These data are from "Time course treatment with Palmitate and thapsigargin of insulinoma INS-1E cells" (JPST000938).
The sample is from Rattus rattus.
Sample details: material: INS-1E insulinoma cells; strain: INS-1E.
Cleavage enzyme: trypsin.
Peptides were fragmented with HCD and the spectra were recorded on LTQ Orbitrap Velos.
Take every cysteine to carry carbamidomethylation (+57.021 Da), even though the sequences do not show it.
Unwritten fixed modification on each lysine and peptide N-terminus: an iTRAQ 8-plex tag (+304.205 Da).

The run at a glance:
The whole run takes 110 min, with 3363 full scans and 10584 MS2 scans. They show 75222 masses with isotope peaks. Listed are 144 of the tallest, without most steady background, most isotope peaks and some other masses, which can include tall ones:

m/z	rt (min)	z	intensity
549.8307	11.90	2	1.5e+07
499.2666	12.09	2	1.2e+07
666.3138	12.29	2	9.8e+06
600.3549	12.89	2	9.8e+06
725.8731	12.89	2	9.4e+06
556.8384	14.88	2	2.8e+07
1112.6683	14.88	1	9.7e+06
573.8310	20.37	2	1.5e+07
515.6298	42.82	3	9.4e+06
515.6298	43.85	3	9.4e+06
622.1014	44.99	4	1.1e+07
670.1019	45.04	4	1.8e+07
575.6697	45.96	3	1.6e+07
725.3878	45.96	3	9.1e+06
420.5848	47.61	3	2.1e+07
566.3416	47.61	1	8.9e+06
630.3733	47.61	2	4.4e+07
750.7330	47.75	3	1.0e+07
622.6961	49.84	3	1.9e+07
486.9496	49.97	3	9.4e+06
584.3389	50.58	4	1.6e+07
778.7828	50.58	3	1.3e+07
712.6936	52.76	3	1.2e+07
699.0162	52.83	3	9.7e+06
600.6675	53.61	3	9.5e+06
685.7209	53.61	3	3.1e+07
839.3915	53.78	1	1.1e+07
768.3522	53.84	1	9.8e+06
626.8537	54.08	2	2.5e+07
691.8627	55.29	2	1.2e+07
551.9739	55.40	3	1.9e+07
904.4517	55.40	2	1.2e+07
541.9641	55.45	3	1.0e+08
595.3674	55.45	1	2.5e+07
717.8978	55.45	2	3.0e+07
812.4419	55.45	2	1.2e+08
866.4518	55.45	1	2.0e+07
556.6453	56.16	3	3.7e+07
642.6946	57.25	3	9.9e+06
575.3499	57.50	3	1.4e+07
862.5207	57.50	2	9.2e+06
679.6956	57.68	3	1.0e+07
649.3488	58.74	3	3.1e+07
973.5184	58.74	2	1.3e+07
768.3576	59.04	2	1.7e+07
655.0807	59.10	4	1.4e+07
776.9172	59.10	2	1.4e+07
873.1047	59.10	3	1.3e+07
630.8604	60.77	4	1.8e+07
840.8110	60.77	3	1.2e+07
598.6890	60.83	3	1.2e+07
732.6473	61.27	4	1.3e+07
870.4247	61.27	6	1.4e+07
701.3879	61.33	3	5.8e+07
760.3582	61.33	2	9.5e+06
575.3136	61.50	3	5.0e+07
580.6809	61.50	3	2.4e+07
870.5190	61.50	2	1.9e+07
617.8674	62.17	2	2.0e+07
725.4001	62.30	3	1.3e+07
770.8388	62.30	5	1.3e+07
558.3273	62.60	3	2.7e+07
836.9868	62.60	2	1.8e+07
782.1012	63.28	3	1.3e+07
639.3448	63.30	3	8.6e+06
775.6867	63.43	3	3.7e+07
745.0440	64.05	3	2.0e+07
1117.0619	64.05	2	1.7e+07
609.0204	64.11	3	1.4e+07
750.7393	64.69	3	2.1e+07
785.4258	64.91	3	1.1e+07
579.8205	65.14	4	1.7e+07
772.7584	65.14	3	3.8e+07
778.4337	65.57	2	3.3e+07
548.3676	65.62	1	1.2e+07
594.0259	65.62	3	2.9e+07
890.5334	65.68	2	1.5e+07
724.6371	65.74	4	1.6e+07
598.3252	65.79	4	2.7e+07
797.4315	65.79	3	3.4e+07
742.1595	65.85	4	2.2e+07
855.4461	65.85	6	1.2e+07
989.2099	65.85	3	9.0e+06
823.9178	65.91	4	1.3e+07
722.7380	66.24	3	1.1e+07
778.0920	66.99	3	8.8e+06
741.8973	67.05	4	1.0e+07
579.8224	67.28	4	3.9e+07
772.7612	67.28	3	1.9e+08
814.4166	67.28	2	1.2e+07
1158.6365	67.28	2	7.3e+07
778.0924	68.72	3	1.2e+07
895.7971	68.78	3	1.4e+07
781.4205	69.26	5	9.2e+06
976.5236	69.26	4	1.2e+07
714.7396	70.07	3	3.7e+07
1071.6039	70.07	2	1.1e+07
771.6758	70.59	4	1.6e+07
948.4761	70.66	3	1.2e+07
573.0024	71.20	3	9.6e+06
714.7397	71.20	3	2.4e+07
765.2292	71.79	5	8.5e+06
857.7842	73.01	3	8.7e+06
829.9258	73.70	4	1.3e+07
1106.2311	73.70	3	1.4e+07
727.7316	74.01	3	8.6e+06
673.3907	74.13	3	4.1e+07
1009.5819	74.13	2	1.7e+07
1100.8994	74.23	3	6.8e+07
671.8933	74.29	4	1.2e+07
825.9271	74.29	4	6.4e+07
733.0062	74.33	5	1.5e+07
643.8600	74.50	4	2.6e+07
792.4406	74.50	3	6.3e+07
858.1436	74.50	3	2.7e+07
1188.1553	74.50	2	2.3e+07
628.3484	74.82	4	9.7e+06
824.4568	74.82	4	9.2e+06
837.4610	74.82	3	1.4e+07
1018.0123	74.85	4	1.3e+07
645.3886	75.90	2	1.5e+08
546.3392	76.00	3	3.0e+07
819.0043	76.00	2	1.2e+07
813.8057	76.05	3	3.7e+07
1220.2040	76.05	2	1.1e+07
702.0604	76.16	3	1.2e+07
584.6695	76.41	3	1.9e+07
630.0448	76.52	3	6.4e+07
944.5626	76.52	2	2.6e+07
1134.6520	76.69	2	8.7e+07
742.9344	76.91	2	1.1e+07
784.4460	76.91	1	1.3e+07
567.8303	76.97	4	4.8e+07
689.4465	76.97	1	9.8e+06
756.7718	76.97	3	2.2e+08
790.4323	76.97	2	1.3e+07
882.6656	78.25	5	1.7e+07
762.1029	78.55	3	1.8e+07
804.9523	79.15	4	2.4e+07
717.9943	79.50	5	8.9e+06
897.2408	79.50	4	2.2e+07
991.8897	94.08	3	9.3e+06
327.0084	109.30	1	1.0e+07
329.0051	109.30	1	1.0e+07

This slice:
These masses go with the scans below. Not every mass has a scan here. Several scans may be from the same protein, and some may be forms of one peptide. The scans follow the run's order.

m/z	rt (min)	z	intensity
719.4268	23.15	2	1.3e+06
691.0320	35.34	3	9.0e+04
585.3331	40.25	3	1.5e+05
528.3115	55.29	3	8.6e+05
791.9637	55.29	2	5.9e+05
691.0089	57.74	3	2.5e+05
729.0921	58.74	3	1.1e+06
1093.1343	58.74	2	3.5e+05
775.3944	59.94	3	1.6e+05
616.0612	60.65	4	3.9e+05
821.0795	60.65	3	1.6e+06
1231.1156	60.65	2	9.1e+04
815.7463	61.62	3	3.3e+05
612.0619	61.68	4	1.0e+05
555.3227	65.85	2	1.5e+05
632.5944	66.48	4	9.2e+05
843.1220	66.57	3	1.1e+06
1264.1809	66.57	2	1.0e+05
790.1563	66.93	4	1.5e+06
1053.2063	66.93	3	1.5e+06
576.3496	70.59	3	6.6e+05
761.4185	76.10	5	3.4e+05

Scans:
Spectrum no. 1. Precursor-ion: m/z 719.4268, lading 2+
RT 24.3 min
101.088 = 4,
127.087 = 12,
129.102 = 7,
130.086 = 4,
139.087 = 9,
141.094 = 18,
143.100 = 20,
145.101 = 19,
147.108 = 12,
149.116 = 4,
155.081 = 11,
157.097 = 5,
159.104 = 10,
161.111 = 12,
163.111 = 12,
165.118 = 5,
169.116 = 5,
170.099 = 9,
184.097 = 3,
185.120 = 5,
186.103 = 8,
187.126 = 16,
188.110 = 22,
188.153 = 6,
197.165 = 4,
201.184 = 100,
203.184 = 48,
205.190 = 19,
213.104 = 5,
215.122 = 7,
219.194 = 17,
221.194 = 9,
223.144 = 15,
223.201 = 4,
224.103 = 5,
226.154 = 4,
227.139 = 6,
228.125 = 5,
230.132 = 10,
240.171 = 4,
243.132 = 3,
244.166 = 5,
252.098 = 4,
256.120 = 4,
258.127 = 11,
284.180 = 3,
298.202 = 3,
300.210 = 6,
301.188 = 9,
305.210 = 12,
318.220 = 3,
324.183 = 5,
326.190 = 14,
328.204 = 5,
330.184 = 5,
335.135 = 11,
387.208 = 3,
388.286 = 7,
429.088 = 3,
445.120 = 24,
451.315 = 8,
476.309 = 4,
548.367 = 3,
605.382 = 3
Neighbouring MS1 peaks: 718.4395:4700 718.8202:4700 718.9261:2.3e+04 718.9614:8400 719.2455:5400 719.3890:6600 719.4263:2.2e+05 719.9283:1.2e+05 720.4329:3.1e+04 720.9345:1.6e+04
Ion assignments: none made
First choice: unidentified

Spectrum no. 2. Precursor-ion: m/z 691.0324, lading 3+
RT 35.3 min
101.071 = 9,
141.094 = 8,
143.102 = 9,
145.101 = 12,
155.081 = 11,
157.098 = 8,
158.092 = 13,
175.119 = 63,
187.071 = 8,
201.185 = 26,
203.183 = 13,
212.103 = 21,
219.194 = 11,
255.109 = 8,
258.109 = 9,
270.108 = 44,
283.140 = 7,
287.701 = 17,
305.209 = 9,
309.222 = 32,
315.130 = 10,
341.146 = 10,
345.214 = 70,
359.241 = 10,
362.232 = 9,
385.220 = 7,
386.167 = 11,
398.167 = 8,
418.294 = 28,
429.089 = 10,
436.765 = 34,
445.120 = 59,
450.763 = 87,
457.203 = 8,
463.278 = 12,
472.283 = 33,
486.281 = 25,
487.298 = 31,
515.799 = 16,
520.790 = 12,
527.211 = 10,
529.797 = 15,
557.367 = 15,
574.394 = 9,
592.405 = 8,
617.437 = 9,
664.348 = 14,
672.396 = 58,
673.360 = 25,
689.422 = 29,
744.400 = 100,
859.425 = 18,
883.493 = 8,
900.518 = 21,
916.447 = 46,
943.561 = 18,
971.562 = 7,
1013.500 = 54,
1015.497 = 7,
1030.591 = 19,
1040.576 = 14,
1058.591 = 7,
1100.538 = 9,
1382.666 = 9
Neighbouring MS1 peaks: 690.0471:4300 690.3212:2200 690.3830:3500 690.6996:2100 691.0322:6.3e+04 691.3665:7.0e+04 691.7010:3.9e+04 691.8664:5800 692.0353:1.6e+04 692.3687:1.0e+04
Ion assignments: y(1) +R (175.119) | y(3) +AI (359.241) | y(4) +Q (487.298) | y(6) +GE (673.360) | y(7) +A (744.400) | y(8) +D (859.425) | y(9) +G (916.447) | y(10) +P (1013.500) | y(11) +S (1100.538) | y(14) +PNA (1382.666) | b(1) +L (418.294) | b(2) +R (574.394) | b(2)²⁺ (287.701) | b(3) +D (689.422) | b(3)²⁺ (345.214) | b(5) +PN (900.518) | b(5)²⁺ (450.763) | b(6) +A (971.562) | b(6)²⁺ (486.281) | b(7) +S (1058.591) | b(7)²⁺ (529.797) | b(10)²⁺ +PGD (664.348) | y(1)-NH3 (158.092) | b(2)-NH3 (557.367) | b(3)-NH3 (672.396) | b(5)-NH3 (883.493) | b(7)-H2O (1040.576) | b(7)-H2O²⁺ (520.790) | a(6) (943.561) | a(7) (1030.591) | int. PG (155.081) | int. DA (187.071) | int. PN (212.103) | int. EQ (258.109) | int. PGD (270.108) | int. PNA (283.140) | int. GEQ (315.130) | int. PGDA (341.146) | int. AGEQ (386.167) | int. DPNA (398.167) | int. PGDAGE (527.211) | imm Q (101.071) | intact tag (305.209)
First choice: LRDPNASPGDAGEQAIR, probability 99%

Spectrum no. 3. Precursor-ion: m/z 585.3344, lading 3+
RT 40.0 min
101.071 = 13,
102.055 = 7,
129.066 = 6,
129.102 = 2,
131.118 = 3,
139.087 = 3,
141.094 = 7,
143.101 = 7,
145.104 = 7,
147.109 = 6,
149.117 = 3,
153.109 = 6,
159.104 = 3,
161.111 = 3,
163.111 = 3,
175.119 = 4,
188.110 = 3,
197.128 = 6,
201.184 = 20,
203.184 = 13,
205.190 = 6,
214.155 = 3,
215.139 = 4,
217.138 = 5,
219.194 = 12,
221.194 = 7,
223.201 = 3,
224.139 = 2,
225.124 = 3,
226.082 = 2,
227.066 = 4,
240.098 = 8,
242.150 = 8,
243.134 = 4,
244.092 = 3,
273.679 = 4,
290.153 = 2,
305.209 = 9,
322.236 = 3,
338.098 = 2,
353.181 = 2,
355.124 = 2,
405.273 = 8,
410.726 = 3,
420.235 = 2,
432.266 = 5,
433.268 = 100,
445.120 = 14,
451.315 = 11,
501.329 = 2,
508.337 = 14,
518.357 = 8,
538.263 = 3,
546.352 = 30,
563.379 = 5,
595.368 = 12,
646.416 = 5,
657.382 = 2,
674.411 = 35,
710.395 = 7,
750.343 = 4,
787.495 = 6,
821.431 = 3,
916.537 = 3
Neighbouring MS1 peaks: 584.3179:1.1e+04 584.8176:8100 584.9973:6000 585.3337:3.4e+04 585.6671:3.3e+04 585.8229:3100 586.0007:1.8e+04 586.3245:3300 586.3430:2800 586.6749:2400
Ion assignments: y(1) +K (451.315) | y(2) +G (508.337) | y(3) +S (595.368) | y(4) +D (710.395) | b(1) +Q (433.268) | b(2) +I (546.352) | b(3) +Q (674.411) | b(4) +L (787.495) | b(5) +E (916.537) | y(5)-NH3 (821.431) | y(5)-H2O²⁺ (410.726) | b(3)-NH3 (657.382) | a(1) (405.273) | a(2) (518.357) | a(3) (646.416) | int. IQ-CO (214.155) | int. LE-CO (215.139) | int. LE-H2O (225.124) | int. IQ (242.150) | int. LE (243.134) | int. QD (244.092) | imm Q (101.071) | imm E (102.055) | intact tag (305.209)
First choice: QIQLEQDSGK, probability 99%

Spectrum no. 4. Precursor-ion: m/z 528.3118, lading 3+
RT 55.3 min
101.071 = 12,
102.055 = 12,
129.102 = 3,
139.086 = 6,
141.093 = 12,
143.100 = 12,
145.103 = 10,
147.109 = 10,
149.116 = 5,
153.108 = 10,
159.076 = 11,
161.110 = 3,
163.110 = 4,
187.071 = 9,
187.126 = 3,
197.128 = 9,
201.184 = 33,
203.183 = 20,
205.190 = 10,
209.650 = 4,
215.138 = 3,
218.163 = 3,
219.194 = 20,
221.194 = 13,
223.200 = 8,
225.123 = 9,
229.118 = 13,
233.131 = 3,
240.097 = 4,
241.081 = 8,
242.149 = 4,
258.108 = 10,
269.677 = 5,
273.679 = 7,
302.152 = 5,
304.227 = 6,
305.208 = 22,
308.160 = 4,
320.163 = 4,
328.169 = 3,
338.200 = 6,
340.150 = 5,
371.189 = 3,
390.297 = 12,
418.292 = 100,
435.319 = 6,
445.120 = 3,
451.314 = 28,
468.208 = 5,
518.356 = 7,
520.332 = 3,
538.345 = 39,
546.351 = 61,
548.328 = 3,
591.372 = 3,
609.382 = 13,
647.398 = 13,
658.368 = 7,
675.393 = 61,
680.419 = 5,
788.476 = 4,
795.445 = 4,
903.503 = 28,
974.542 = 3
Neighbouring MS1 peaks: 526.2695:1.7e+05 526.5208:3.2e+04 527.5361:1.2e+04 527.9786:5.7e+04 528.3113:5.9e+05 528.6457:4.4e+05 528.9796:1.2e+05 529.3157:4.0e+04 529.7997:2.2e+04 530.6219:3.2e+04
Ion assignments: y(1) +K (451.314) | y(2) +S (538.345) | y(2)²⁺ (269.677) | y(3) +A (609.382) | y(4) +A (680.419) | y(5) +D (795.445) | b(1) +L (418.292) | b(2) +Q (546.351) | b(3) +E (675.393) | b(4) +L (788.476) | b(5) +D (903.503) | b(6) +A (974.542) | y(2)-H2O (520.332) | y(3)-H2O (591.372) | b(3)-NH3 (658.368) | a(1) (390.297) | a(2) (518.356) | a(3) (647.398) | int. AS (159.076) | int. DA (187.071) | int. LD (229.118) | int. QE-H2O (240.097) | int. QE (258.108) | int. QEL (371.189) | imm Q (101.071) | imm E (102.055) | intact tag (305.208)
First choice: LQELDAASK, probability 99%

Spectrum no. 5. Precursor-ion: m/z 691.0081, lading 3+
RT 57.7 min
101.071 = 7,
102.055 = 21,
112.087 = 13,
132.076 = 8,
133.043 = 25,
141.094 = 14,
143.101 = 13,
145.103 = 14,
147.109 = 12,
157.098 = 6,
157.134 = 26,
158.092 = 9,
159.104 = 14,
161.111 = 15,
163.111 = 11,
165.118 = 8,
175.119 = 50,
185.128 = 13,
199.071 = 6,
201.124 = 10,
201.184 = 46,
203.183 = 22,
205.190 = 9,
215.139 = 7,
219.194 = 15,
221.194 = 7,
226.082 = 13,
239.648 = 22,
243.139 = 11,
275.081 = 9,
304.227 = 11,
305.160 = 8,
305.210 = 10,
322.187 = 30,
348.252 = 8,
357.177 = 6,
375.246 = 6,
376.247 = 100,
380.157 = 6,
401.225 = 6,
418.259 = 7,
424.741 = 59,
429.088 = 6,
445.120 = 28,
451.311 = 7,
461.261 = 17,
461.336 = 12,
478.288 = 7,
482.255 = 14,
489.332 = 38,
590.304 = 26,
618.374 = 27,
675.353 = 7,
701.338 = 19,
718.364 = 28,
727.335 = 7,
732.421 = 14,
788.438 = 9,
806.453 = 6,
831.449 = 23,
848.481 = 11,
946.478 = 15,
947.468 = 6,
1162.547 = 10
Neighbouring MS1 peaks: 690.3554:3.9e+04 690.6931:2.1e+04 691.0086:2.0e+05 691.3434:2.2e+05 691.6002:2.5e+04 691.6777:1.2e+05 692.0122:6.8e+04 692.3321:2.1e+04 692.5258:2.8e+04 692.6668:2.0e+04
Ion assignments: y(1) +R (175.119) | y(2) +F (322.187) | y(3) +R (478.288) | y(3)²⁺ (239.648) | y(6) +LQE (848.481) | y(6)²⁺ (424.741) | y(7)²⁺ +D (482.255) | y(11)²⁺ (727.335) | b(1) +A (376.247) | b(2) +L (489.332) | b(3) +E (618.374) | b(4) +N (732.421) | y(1)-NH3 (158.092) | y(2)-NH3 (305.160) | y(3)-NH3 (461.261) | y(5)-NH3 (718.364) | y(6)-NH3 (831.449) | y(7)-NH3 (946.478) | y(9)-NH3 (1162.547) | a(1) (348.252) | a(2) (461.336) | int. NC (275.081) | int. LEN (357.177) | imm Q (101.071) | imm E (102.055) | imm R-NH3 (112.087) | imm C(cam) (133.043) | intact tag (305.210) | y(7)-NH3 M+1 (947.468)
First choice: ALENCSEDLQERFR, probability 99%

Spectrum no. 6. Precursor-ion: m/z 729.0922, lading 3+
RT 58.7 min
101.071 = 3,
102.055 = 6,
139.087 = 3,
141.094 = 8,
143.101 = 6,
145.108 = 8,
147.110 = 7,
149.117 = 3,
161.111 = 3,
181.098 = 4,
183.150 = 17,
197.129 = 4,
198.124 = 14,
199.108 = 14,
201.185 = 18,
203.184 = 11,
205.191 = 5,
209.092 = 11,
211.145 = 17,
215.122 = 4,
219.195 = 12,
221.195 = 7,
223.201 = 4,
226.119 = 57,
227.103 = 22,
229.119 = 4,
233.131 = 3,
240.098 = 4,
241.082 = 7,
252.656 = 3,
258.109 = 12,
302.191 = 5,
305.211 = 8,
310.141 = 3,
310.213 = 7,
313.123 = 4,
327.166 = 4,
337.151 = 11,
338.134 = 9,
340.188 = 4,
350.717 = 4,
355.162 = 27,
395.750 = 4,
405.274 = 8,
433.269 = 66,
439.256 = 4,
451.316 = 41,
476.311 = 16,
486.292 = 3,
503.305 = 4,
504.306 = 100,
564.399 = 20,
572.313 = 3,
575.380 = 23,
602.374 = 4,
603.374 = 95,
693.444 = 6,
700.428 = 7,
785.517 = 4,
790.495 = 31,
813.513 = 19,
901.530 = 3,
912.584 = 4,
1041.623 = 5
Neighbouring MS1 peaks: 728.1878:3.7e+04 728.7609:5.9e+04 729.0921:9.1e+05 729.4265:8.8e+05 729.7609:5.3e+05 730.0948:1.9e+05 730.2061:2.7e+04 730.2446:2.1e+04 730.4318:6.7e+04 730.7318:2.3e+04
Ion assignments: y(1) +K (451.316) | y(2) +I (564.399) | y(3) +E (693.444) | y(4) +P (790.495) | y(4)²⁺ (395.750) | b(1) +Q (433.269) | b(2) +A (504.306) | b(3) +V (603.374) | b(4) +P (700.428) | b(5) +I (813.513) | b(6) +V (912.584) | b(7) +E (1041.623) | y(5)-H2O (901.530) | b(2)-H2O (486.292) | a(1) (405.274) | a(2) (476.311) | a(3) (575.380) | a(5) (785.517) | int. PI-CO (183.150) | int. VP (197.129) | int. PQ-CO (198.124) | int. EP-CO (199.108) | int. EP-H2O (209.092) | int. PI (211.145) | int. PQ (226.119) | int. EP (227.103) | int. VE (229.119) | int. QE-H2O (240.098) | int. QE (258.109) | int. VPI (310.213) | int. EPQ-H2O (337.151) | int. PEI (340.188) | int. EPQ (355.162) | int. PIVE (439.256) | imm Q (101.071) | imm E (102.055) | intact tag (305.211)
First choice: QAVPIVEPQEPEIK, probability 99%

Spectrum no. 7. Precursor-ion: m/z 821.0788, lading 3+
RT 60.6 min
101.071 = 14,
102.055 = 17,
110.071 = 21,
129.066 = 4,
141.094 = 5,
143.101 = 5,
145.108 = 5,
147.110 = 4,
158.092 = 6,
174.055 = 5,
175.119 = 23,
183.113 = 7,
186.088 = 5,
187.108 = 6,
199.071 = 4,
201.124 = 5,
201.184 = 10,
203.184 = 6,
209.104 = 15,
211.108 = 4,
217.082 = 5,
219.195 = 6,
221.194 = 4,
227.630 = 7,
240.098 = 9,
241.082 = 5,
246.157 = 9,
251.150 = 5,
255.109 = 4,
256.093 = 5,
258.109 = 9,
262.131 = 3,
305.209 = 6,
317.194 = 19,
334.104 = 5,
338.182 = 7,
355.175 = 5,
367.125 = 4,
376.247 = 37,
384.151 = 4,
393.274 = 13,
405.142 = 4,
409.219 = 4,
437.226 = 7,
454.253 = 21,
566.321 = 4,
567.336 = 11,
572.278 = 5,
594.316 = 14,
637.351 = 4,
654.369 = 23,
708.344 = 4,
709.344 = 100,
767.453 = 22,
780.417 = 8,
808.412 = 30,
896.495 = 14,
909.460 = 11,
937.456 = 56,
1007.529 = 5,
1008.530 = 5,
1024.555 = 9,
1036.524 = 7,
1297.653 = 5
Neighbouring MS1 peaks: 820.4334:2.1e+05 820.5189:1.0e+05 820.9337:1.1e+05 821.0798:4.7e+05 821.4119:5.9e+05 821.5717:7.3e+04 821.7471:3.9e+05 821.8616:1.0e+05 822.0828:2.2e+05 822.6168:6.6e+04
Ion assignments: y(1) +R (175.119) | y(2) +A (246.157) | y(3) +A (317.194) | y(4) +H (454.253) | y(4)²⁺ (227.630) | y(5) +L (567.336) | y(6) +S (654.369) | y(7) +L (767.453) | y(8) +E (896.495) | y(9) +Q (1024.555) | y(12) +GSE (1297.653) | b(1) +A (376.247) | b(2) +W(diox) (594.316) | b(3) +D (709.344) | b(4) +V (808.412) | b(5) +E (937.456) | b(6) +V (1036.524) | y(1)-NH3 (158.092) | y(4)-NH3 (437.226) | y(9)-NH3 (1007.529) | a(2) (566.321) | a(4) (780.417) | a(5) (909.460) | a(6) (1008.530) | int. LS-H2O (183.113) | int. QG (186.088) | int. SE-H2O (199.071) | int. LS (201.124) | int. HA (209.104) | int. SE (217.082) | int. EQ-H2O (240.098) | int. LH (251.150) | int. EQ (258.109) | int. W(diox)D (334.104) | int. SLH (338.182) | int. SLHA (409.219) | imm Q (101.071) | imm E (102.055) | imm H (110.071) | intact tag (305.209)
First choice: AW(diox)DVEVQGSEQELSLHAAR, probability 90%

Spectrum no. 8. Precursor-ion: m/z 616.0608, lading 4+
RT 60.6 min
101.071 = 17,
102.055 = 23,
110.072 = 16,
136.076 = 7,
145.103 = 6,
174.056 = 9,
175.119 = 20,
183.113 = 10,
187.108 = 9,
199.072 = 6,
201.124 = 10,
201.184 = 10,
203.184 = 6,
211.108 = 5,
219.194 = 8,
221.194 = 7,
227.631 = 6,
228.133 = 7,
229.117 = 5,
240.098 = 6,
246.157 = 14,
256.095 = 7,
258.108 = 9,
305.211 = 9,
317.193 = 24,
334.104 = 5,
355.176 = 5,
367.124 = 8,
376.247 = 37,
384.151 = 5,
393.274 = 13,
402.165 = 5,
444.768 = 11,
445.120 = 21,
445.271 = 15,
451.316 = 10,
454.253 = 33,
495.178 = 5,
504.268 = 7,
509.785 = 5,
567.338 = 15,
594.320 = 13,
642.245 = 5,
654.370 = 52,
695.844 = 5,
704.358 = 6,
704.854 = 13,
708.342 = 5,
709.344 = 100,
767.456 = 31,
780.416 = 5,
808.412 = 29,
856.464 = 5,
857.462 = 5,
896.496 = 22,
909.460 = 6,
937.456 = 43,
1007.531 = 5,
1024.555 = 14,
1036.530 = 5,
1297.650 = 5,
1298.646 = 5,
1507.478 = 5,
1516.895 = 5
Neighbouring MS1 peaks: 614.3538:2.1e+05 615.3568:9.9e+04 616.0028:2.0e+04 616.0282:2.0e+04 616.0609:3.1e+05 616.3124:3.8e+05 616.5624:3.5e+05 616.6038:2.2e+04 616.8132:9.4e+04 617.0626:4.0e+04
Same neutral mass as scan 7, at another charge and at about the same time. Shared peaks include that scan's y(4), y(4)²⁺, y(5), y(6), y(7), y(8), y(9) and y(12).
Ion assignments: y(1) +R (175.119) | y(2) +A (246.157) | y(3) +A (317.193) | y(4) +H (454.253) | y(4)²⁺ (227.631) | y(5) +L (567.338) | y(6) +S (654.370) | y(7) +L (767.456) | y(8) +E (896.496) | y(9) +Q (1024.555) | y(12) +GSE (1297.650) | b(1) +A (376.247) | b(2) +W(diox) (594.320) | b(3) +D (709.344) | b(4) +V (808.412) | b(5) +E (937.456) | b(6) +V (1036.530) | y(9)-NH3 (1007.531) | y(9)-NH3²⁺ (504.268) | y(13)-H2O²⁺ (704.358) | a(4) (780.416) | a(5) (909.460) | int. LS-H2O (183.113) | int. LS (201.124) | int. VE-H2O (211.108) | int. VQ (228.133) | int. VE (229.117) | int. EQ-H2O (240.098) | int. EQ (258.108) | int. W(diox)D (334.104) | int. QGSE (402.165) | imm Q (101.071) | imm E (102.055) | imm H (110.072) | intact tag (305.211) | y(12) M+1 (1298.646)
First choice: AW(diox)DVEVQGSEQELSLHAAR, probability 90%

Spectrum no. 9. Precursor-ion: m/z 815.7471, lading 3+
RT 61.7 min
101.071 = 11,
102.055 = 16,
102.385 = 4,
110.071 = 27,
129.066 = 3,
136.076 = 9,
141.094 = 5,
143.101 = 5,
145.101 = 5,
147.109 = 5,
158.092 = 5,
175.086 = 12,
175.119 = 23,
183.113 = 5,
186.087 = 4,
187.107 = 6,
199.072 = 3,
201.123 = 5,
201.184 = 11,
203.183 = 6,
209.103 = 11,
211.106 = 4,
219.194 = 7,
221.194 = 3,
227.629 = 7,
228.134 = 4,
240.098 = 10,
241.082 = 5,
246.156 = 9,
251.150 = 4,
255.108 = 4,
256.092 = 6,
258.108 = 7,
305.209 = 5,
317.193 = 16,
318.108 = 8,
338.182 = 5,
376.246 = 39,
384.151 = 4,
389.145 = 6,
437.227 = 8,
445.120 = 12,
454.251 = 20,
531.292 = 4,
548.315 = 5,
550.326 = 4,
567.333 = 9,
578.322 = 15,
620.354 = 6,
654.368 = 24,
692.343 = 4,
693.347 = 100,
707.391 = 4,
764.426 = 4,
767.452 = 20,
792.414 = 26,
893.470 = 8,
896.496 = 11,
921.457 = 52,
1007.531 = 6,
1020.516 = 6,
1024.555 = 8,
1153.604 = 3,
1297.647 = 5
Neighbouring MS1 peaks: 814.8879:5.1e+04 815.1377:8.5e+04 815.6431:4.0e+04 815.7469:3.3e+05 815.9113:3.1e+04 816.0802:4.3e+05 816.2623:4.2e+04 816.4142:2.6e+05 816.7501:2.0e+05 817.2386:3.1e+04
Relative to scan 8, this peptide measures about 15.99 Da lighter. Recurring here: that scan's y(4), y(4)²⁺, y(5), y(6), y(7), y(8), y(9) and y(12). Moved by the same mass: scan 8's b(2) to 578.322, b(3) to 693.347, b(4) to 792.414, b(5) to 921.457, b(6) to 1020.516.
Ion assignments: y(1) +R (175.119) | y(2) +A (246.156) | y(3) +A (317.193) | y(4) +H (454.251) | y(4)²⁺ (227.629) | y(5) +L (567.333) | y(6) +S (654.368) | y(7) +L (767.452) | y(8) +E (896.496) | y(9) +Q (1024.555) | y(10) +E (1153.604) | y(12) +GS (1297.647) | b(1) +A (376.246) | b(2) +W(ox) (578.322) | b(3) +D (693.347) | b(4) +V (792.414) | b(5) +E (921.457) | b(6) +V (1020.516) | y(1)-NH3 (158.092) | y(4)-NH3 (437.227) | y(9)-NH3 (1007.531) | a(2) (550.326) | a(4) (764.426) | a(5) (893.470) | int. LS-H2O (183.113) | int. QG (186.087) | int. LS (201.123) | int. HA (209.103) | int. VQ (228.134) | int. EQ-H2O (240.098) | int. LH (251.150) | int. EQ (258.108) | int. W(ox)D (318.108) | int. SLH (338.182) | imm Q (101.071) | imm E (102.055) | imm H (110.071) | intact tag (305.209)
First choice: AW(ox)DVEVQGSEQELSLHAAR, probability 90%

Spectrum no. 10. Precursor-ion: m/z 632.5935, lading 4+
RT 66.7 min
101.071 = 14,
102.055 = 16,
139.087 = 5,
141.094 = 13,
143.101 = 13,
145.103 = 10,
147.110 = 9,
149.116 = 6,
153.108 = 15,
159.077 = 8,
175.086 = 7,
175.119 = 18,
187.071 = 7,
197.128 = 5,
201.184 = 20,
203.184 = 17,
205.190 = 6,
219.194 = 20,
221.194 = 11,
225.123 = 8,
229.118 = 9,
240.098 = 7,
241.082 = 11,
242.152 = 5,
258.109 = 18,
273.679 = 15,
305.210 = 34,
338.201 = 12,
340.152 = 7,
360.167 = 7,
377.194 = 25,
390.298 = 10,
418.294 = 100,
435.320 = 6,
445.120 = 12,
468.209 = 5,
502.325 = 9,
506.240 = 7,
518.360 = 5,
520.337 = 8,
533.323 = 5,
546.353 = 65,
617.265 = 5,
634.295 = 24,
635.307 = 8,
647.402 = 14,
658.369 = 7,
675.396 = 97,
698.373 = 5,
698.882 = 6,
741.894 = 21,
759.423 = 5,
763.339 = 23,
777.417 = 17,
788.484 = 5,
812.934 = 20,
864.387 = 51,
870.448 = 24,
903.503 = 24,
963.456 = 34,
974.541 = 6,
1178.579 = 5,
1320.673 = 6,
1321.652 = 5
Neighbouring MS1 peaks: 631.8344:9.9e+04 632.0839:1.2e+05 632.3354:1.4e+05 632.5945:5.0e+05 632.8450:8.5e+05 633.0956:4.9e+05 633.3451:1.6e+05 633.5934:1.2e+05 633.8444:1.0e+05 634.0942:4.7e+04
Compared with scan 4, the neutral mass is about 944.43 Da heavier. Shared peaks include that scan's b(1), b(2), b(3), b(4), b(5) and b(6). Moved by the same mass, divided by the ion's charge: scan 4's y(2)²⁺ to 741.894 (y(9)²⁺ here).
Ion assignments: y(1) +R (175.119) | y(2) +W(ox) (377.194) | y(3) +E (506.240) | y(4) +Q (634.295) | y(5) +E (763.339) | y(6) +T (864.387) | y(7) +V (963.456) | y(8)²⁺ +K (698.373) | y(9)²⁺ +S (741.894) | y(10)²⁺ +A (777.417) | y(11)²⁺ +A (812.934) | y(12)²⁺ +D (870.448) | b(1) +L (418.294) | b(2) +Q (546.353) | b(3) +E (675.396) | b(4) +L (788.484) | b(5) +D (903.503) | b(6) +A (974.541) | y(2)-NH3 (360.167) | y(4)-NH3 (617.265) | b(3)-NH3 (658.369) | a(1) (390.298) | a(2) (518.360) | a(3) (647.402) | int. AS (159.077) | int. DA (187.071) | int. LD (229.118) | int. QE-H2O (240.098) | int. QE (258.109) | int. SK-H2O (502.325) | int. SK (520.337) | imm Q (101.071) | imm E (102.055) | intact tag (305.210) | y(4) M+1 (635.307) | y(8)²⁺ M+1 (698.882)
First choice: LQELDAASKVTEQEW(ox)R, probability 90%

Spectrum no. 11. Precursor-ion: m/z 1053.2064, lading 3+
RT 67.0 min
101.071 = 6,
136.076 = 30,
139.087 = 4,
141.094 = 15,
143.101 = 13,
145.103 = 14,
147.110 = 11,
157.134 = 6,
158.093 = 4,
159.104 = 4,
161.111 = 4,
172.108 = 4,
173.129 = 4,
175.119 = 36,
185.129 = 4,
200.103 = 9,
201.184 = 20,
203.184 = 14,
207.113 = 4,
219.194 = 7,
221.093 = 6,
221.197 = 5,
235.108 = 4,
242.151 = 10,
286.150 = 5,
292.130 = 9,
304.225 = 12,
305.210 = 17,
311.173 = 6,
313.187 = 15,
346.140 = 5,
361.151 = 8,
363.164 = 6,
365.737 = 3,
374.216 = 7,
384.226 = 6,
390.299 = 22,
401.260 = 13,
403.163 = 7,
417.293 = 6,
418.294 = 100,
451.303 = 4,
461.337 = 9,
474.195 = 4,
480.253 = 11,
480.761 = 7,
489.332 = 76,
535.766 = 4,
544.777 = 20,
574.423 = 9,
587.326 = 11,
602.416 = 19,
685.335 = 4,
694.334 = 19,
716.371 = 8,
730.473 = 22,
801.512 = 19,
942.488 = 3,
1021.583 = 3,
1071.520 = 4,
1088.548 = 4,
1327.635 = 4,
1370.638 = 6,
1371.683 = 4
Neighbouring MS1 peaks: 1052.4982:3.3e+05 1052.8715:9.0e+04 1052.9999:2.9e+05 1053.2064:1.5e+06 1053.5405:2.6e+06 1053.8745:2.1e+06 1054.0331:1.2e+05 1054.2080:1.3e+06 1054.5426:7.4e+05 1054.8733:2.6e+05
Ion assignments: y(1) +R (175.119) | y(3) +AQ (374.216) | y(5) +NV (587.326) | y(6) +E (716.371) | y(8)²⁺ +SR (480.253) | y(9) +E (1088.548) | y(9)²⁺ (544.777) | y(12)²⁺ +PSD (694.334) | y(25)²⁺ (1370.638) | b(1) +L (418.294) | b(2) +A (489.332) | b(3) +I (602.416) | b(4) +Q (730.473) | b(5) +A (801.512) | b(7) +YG (1021.583) | y(1)-NH3 (158.093) | y(2)-NH3 (286.150) | y(8)-NH3 (942.488) | y(9)-NH3 (1071.520) | y(9)-H2O²⁺ (535.766) | y(12)-H2O²⁺ (685.335) | a(1) (390.299) | a(2) (461.337) | a(3) (574.423) | int. AI-CO (157.134) | int. QA-CO (172.108) | int. AI (185.129) | int. QA (200.103) | int. AY-CO (207.113) | int. YG (221.093) | int. AY (235.108) | int. IQ (242.151) | int. AYG (292.130) | int. AIQ (313.187) | int. QAY (363.164) | int. AIQA (384.226) | imm Q (101.071) | imm Y (136.076) | intact tag (305.210) | y(8)²⁺ M+1 (480.761)
First choice: LAIQAYGASIVYSEPSDESRENVAQR, probability 99%

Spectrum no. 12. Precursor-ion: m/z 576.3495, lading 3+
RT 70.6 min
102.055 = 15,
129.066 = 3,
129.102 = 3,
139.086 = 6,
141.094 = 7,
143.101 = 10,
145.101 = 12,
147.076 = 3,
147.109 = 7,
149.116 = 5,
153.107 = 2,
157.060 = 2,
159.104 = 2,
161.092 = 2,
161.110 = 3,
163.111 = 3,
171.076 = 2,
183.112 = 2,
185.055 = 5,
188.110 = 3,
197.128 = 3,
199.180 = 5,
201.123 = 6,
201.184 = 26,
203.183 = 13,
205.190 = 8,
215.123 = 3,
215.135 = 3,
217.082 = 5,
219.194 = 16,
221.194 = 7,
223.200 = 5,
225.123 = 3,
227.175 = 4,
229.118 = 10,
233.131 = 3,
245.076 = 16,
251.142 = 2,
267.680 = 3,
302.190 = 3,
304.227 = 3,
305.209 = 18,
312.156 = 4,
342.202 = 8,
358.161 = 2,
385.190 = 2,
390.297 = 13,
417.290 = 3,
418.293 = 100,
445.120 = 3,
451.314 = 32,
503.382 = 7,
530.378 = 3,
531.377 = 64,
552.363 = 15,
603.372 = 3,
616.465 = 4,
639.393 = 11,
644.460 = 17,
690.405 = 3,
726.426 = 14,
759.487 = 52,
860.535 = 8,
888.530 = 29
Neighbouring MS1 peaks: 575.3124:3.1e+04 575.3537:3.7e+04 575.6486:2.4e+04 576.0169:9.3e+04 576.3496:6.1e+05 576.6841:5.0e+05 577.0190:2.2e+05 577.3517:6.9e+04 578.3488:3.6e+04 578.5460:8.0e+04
Ion assignments: y(1) +K (451.314) | y(2) +T (552.363) | y(3) +S (639.393) | y(4) +S (726.426) | b(1) +I (418.293) | b(2) +L (531.377) | b(3) +L (644.460) | b(4) +D (759.487) | b(5) +E (888.530) | y(2)-H2O²⁺ (267.680) | a(1) (390.297) | a(2) (503.382) | a(3) (616.465) | a(5) (860.535) | int. LS-H2O (183.112) | int. LL-CO (199.180) | int. LS (201.123) | int. DE-CO (217.082) | int. LL (227.175) | int. LD (229.118) | int. DE (245.076) | int. LLD (342.202) | int. LDE (358.161) | imm E (102.055) | intact tag (305.209)
First choice: ILLDELSSTK, probability 99%

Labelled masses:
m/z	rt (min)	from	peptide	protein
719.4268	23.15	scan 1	unassigned	-
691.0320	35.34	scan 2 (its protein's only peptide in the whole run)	LRDPNASPGDAGEQAIR	Vcl (rests on one peptide)
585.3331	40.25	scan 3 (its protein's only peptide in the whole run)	QIQLEQDSGK	Gatb (rests on one peptide)
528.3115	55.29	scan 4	LQELDAASK	Cltb
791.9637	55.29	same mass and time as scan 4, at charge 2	LQELDAASK	Cltb
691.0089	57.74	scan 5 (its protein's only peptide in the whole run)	ALENCSEDLQERFR	Cbr3 (rests on one peptide)
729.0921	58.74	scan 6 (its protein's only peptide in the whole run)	QAVPIVEPQEPEIK	Tcf20 (rests on one peptide)
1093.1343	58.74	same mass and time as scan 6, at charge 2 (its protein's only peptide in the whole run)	QAVPIVEPQEPEIK	Tcf20 (rests on one peptide)
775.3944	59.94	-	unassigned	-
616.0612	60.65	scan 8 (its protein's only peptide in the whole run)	AW(diox)DVEVQGSEQELSLHAAR	Aldh16a1 (rests on one peptide)
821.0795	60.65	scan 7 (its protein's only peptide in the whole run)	AW(diox)DVEVQGSEQELSLHAAR	Aldh16a1 (rests on one peptide)
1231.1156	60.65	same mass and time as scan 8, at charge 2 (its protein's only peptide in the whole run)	AW(diox)DVEVQGSEQELSLHAAR	Aldh16a1 (rests on one peptide)
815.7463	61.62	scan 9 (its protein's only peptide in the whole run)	AW(ox)DVEVQGSEQELSLHAAR	Aldh16a1 (rests on one peptide)
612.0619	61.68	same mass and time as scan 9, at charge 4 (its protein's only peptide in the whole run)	AW(ox)DVEVQGSEQELSLHAAR	Aldh16a1 (rests on one peptide)
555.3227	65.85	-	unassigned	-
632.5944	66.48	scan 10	LQELDAASKVTEQEW(ox)R	Cltb
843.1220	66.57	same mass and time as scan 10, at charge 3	LQELDAASKVTEQEW(ox)R	Cltb
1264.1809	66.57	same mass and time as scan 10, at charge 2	LQELDAASKVTEQEW(ox)R	Cltb
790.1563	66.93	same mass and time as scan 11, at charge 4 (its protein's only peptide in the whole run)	LAIQAYGASIVYSEPSDESRENVAQR	Srr (rests on one peptide)
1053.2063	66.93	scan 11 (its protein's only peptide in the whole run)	LAIQAYGASIVYSEPSDESRENVAQR	Srr (rests on one peptide)
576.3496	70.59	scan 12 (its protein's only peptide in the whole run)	ILLDELSSTK	Ptar1 (rests on one peptide)
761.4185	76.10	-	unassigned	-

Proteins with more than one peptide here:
- Scans 4 and 10: 2 peptides of Clathrin light chain B (Cltb, P08082, Rattus norvegicus). These scans cover residues 114-129 of its 229 residues.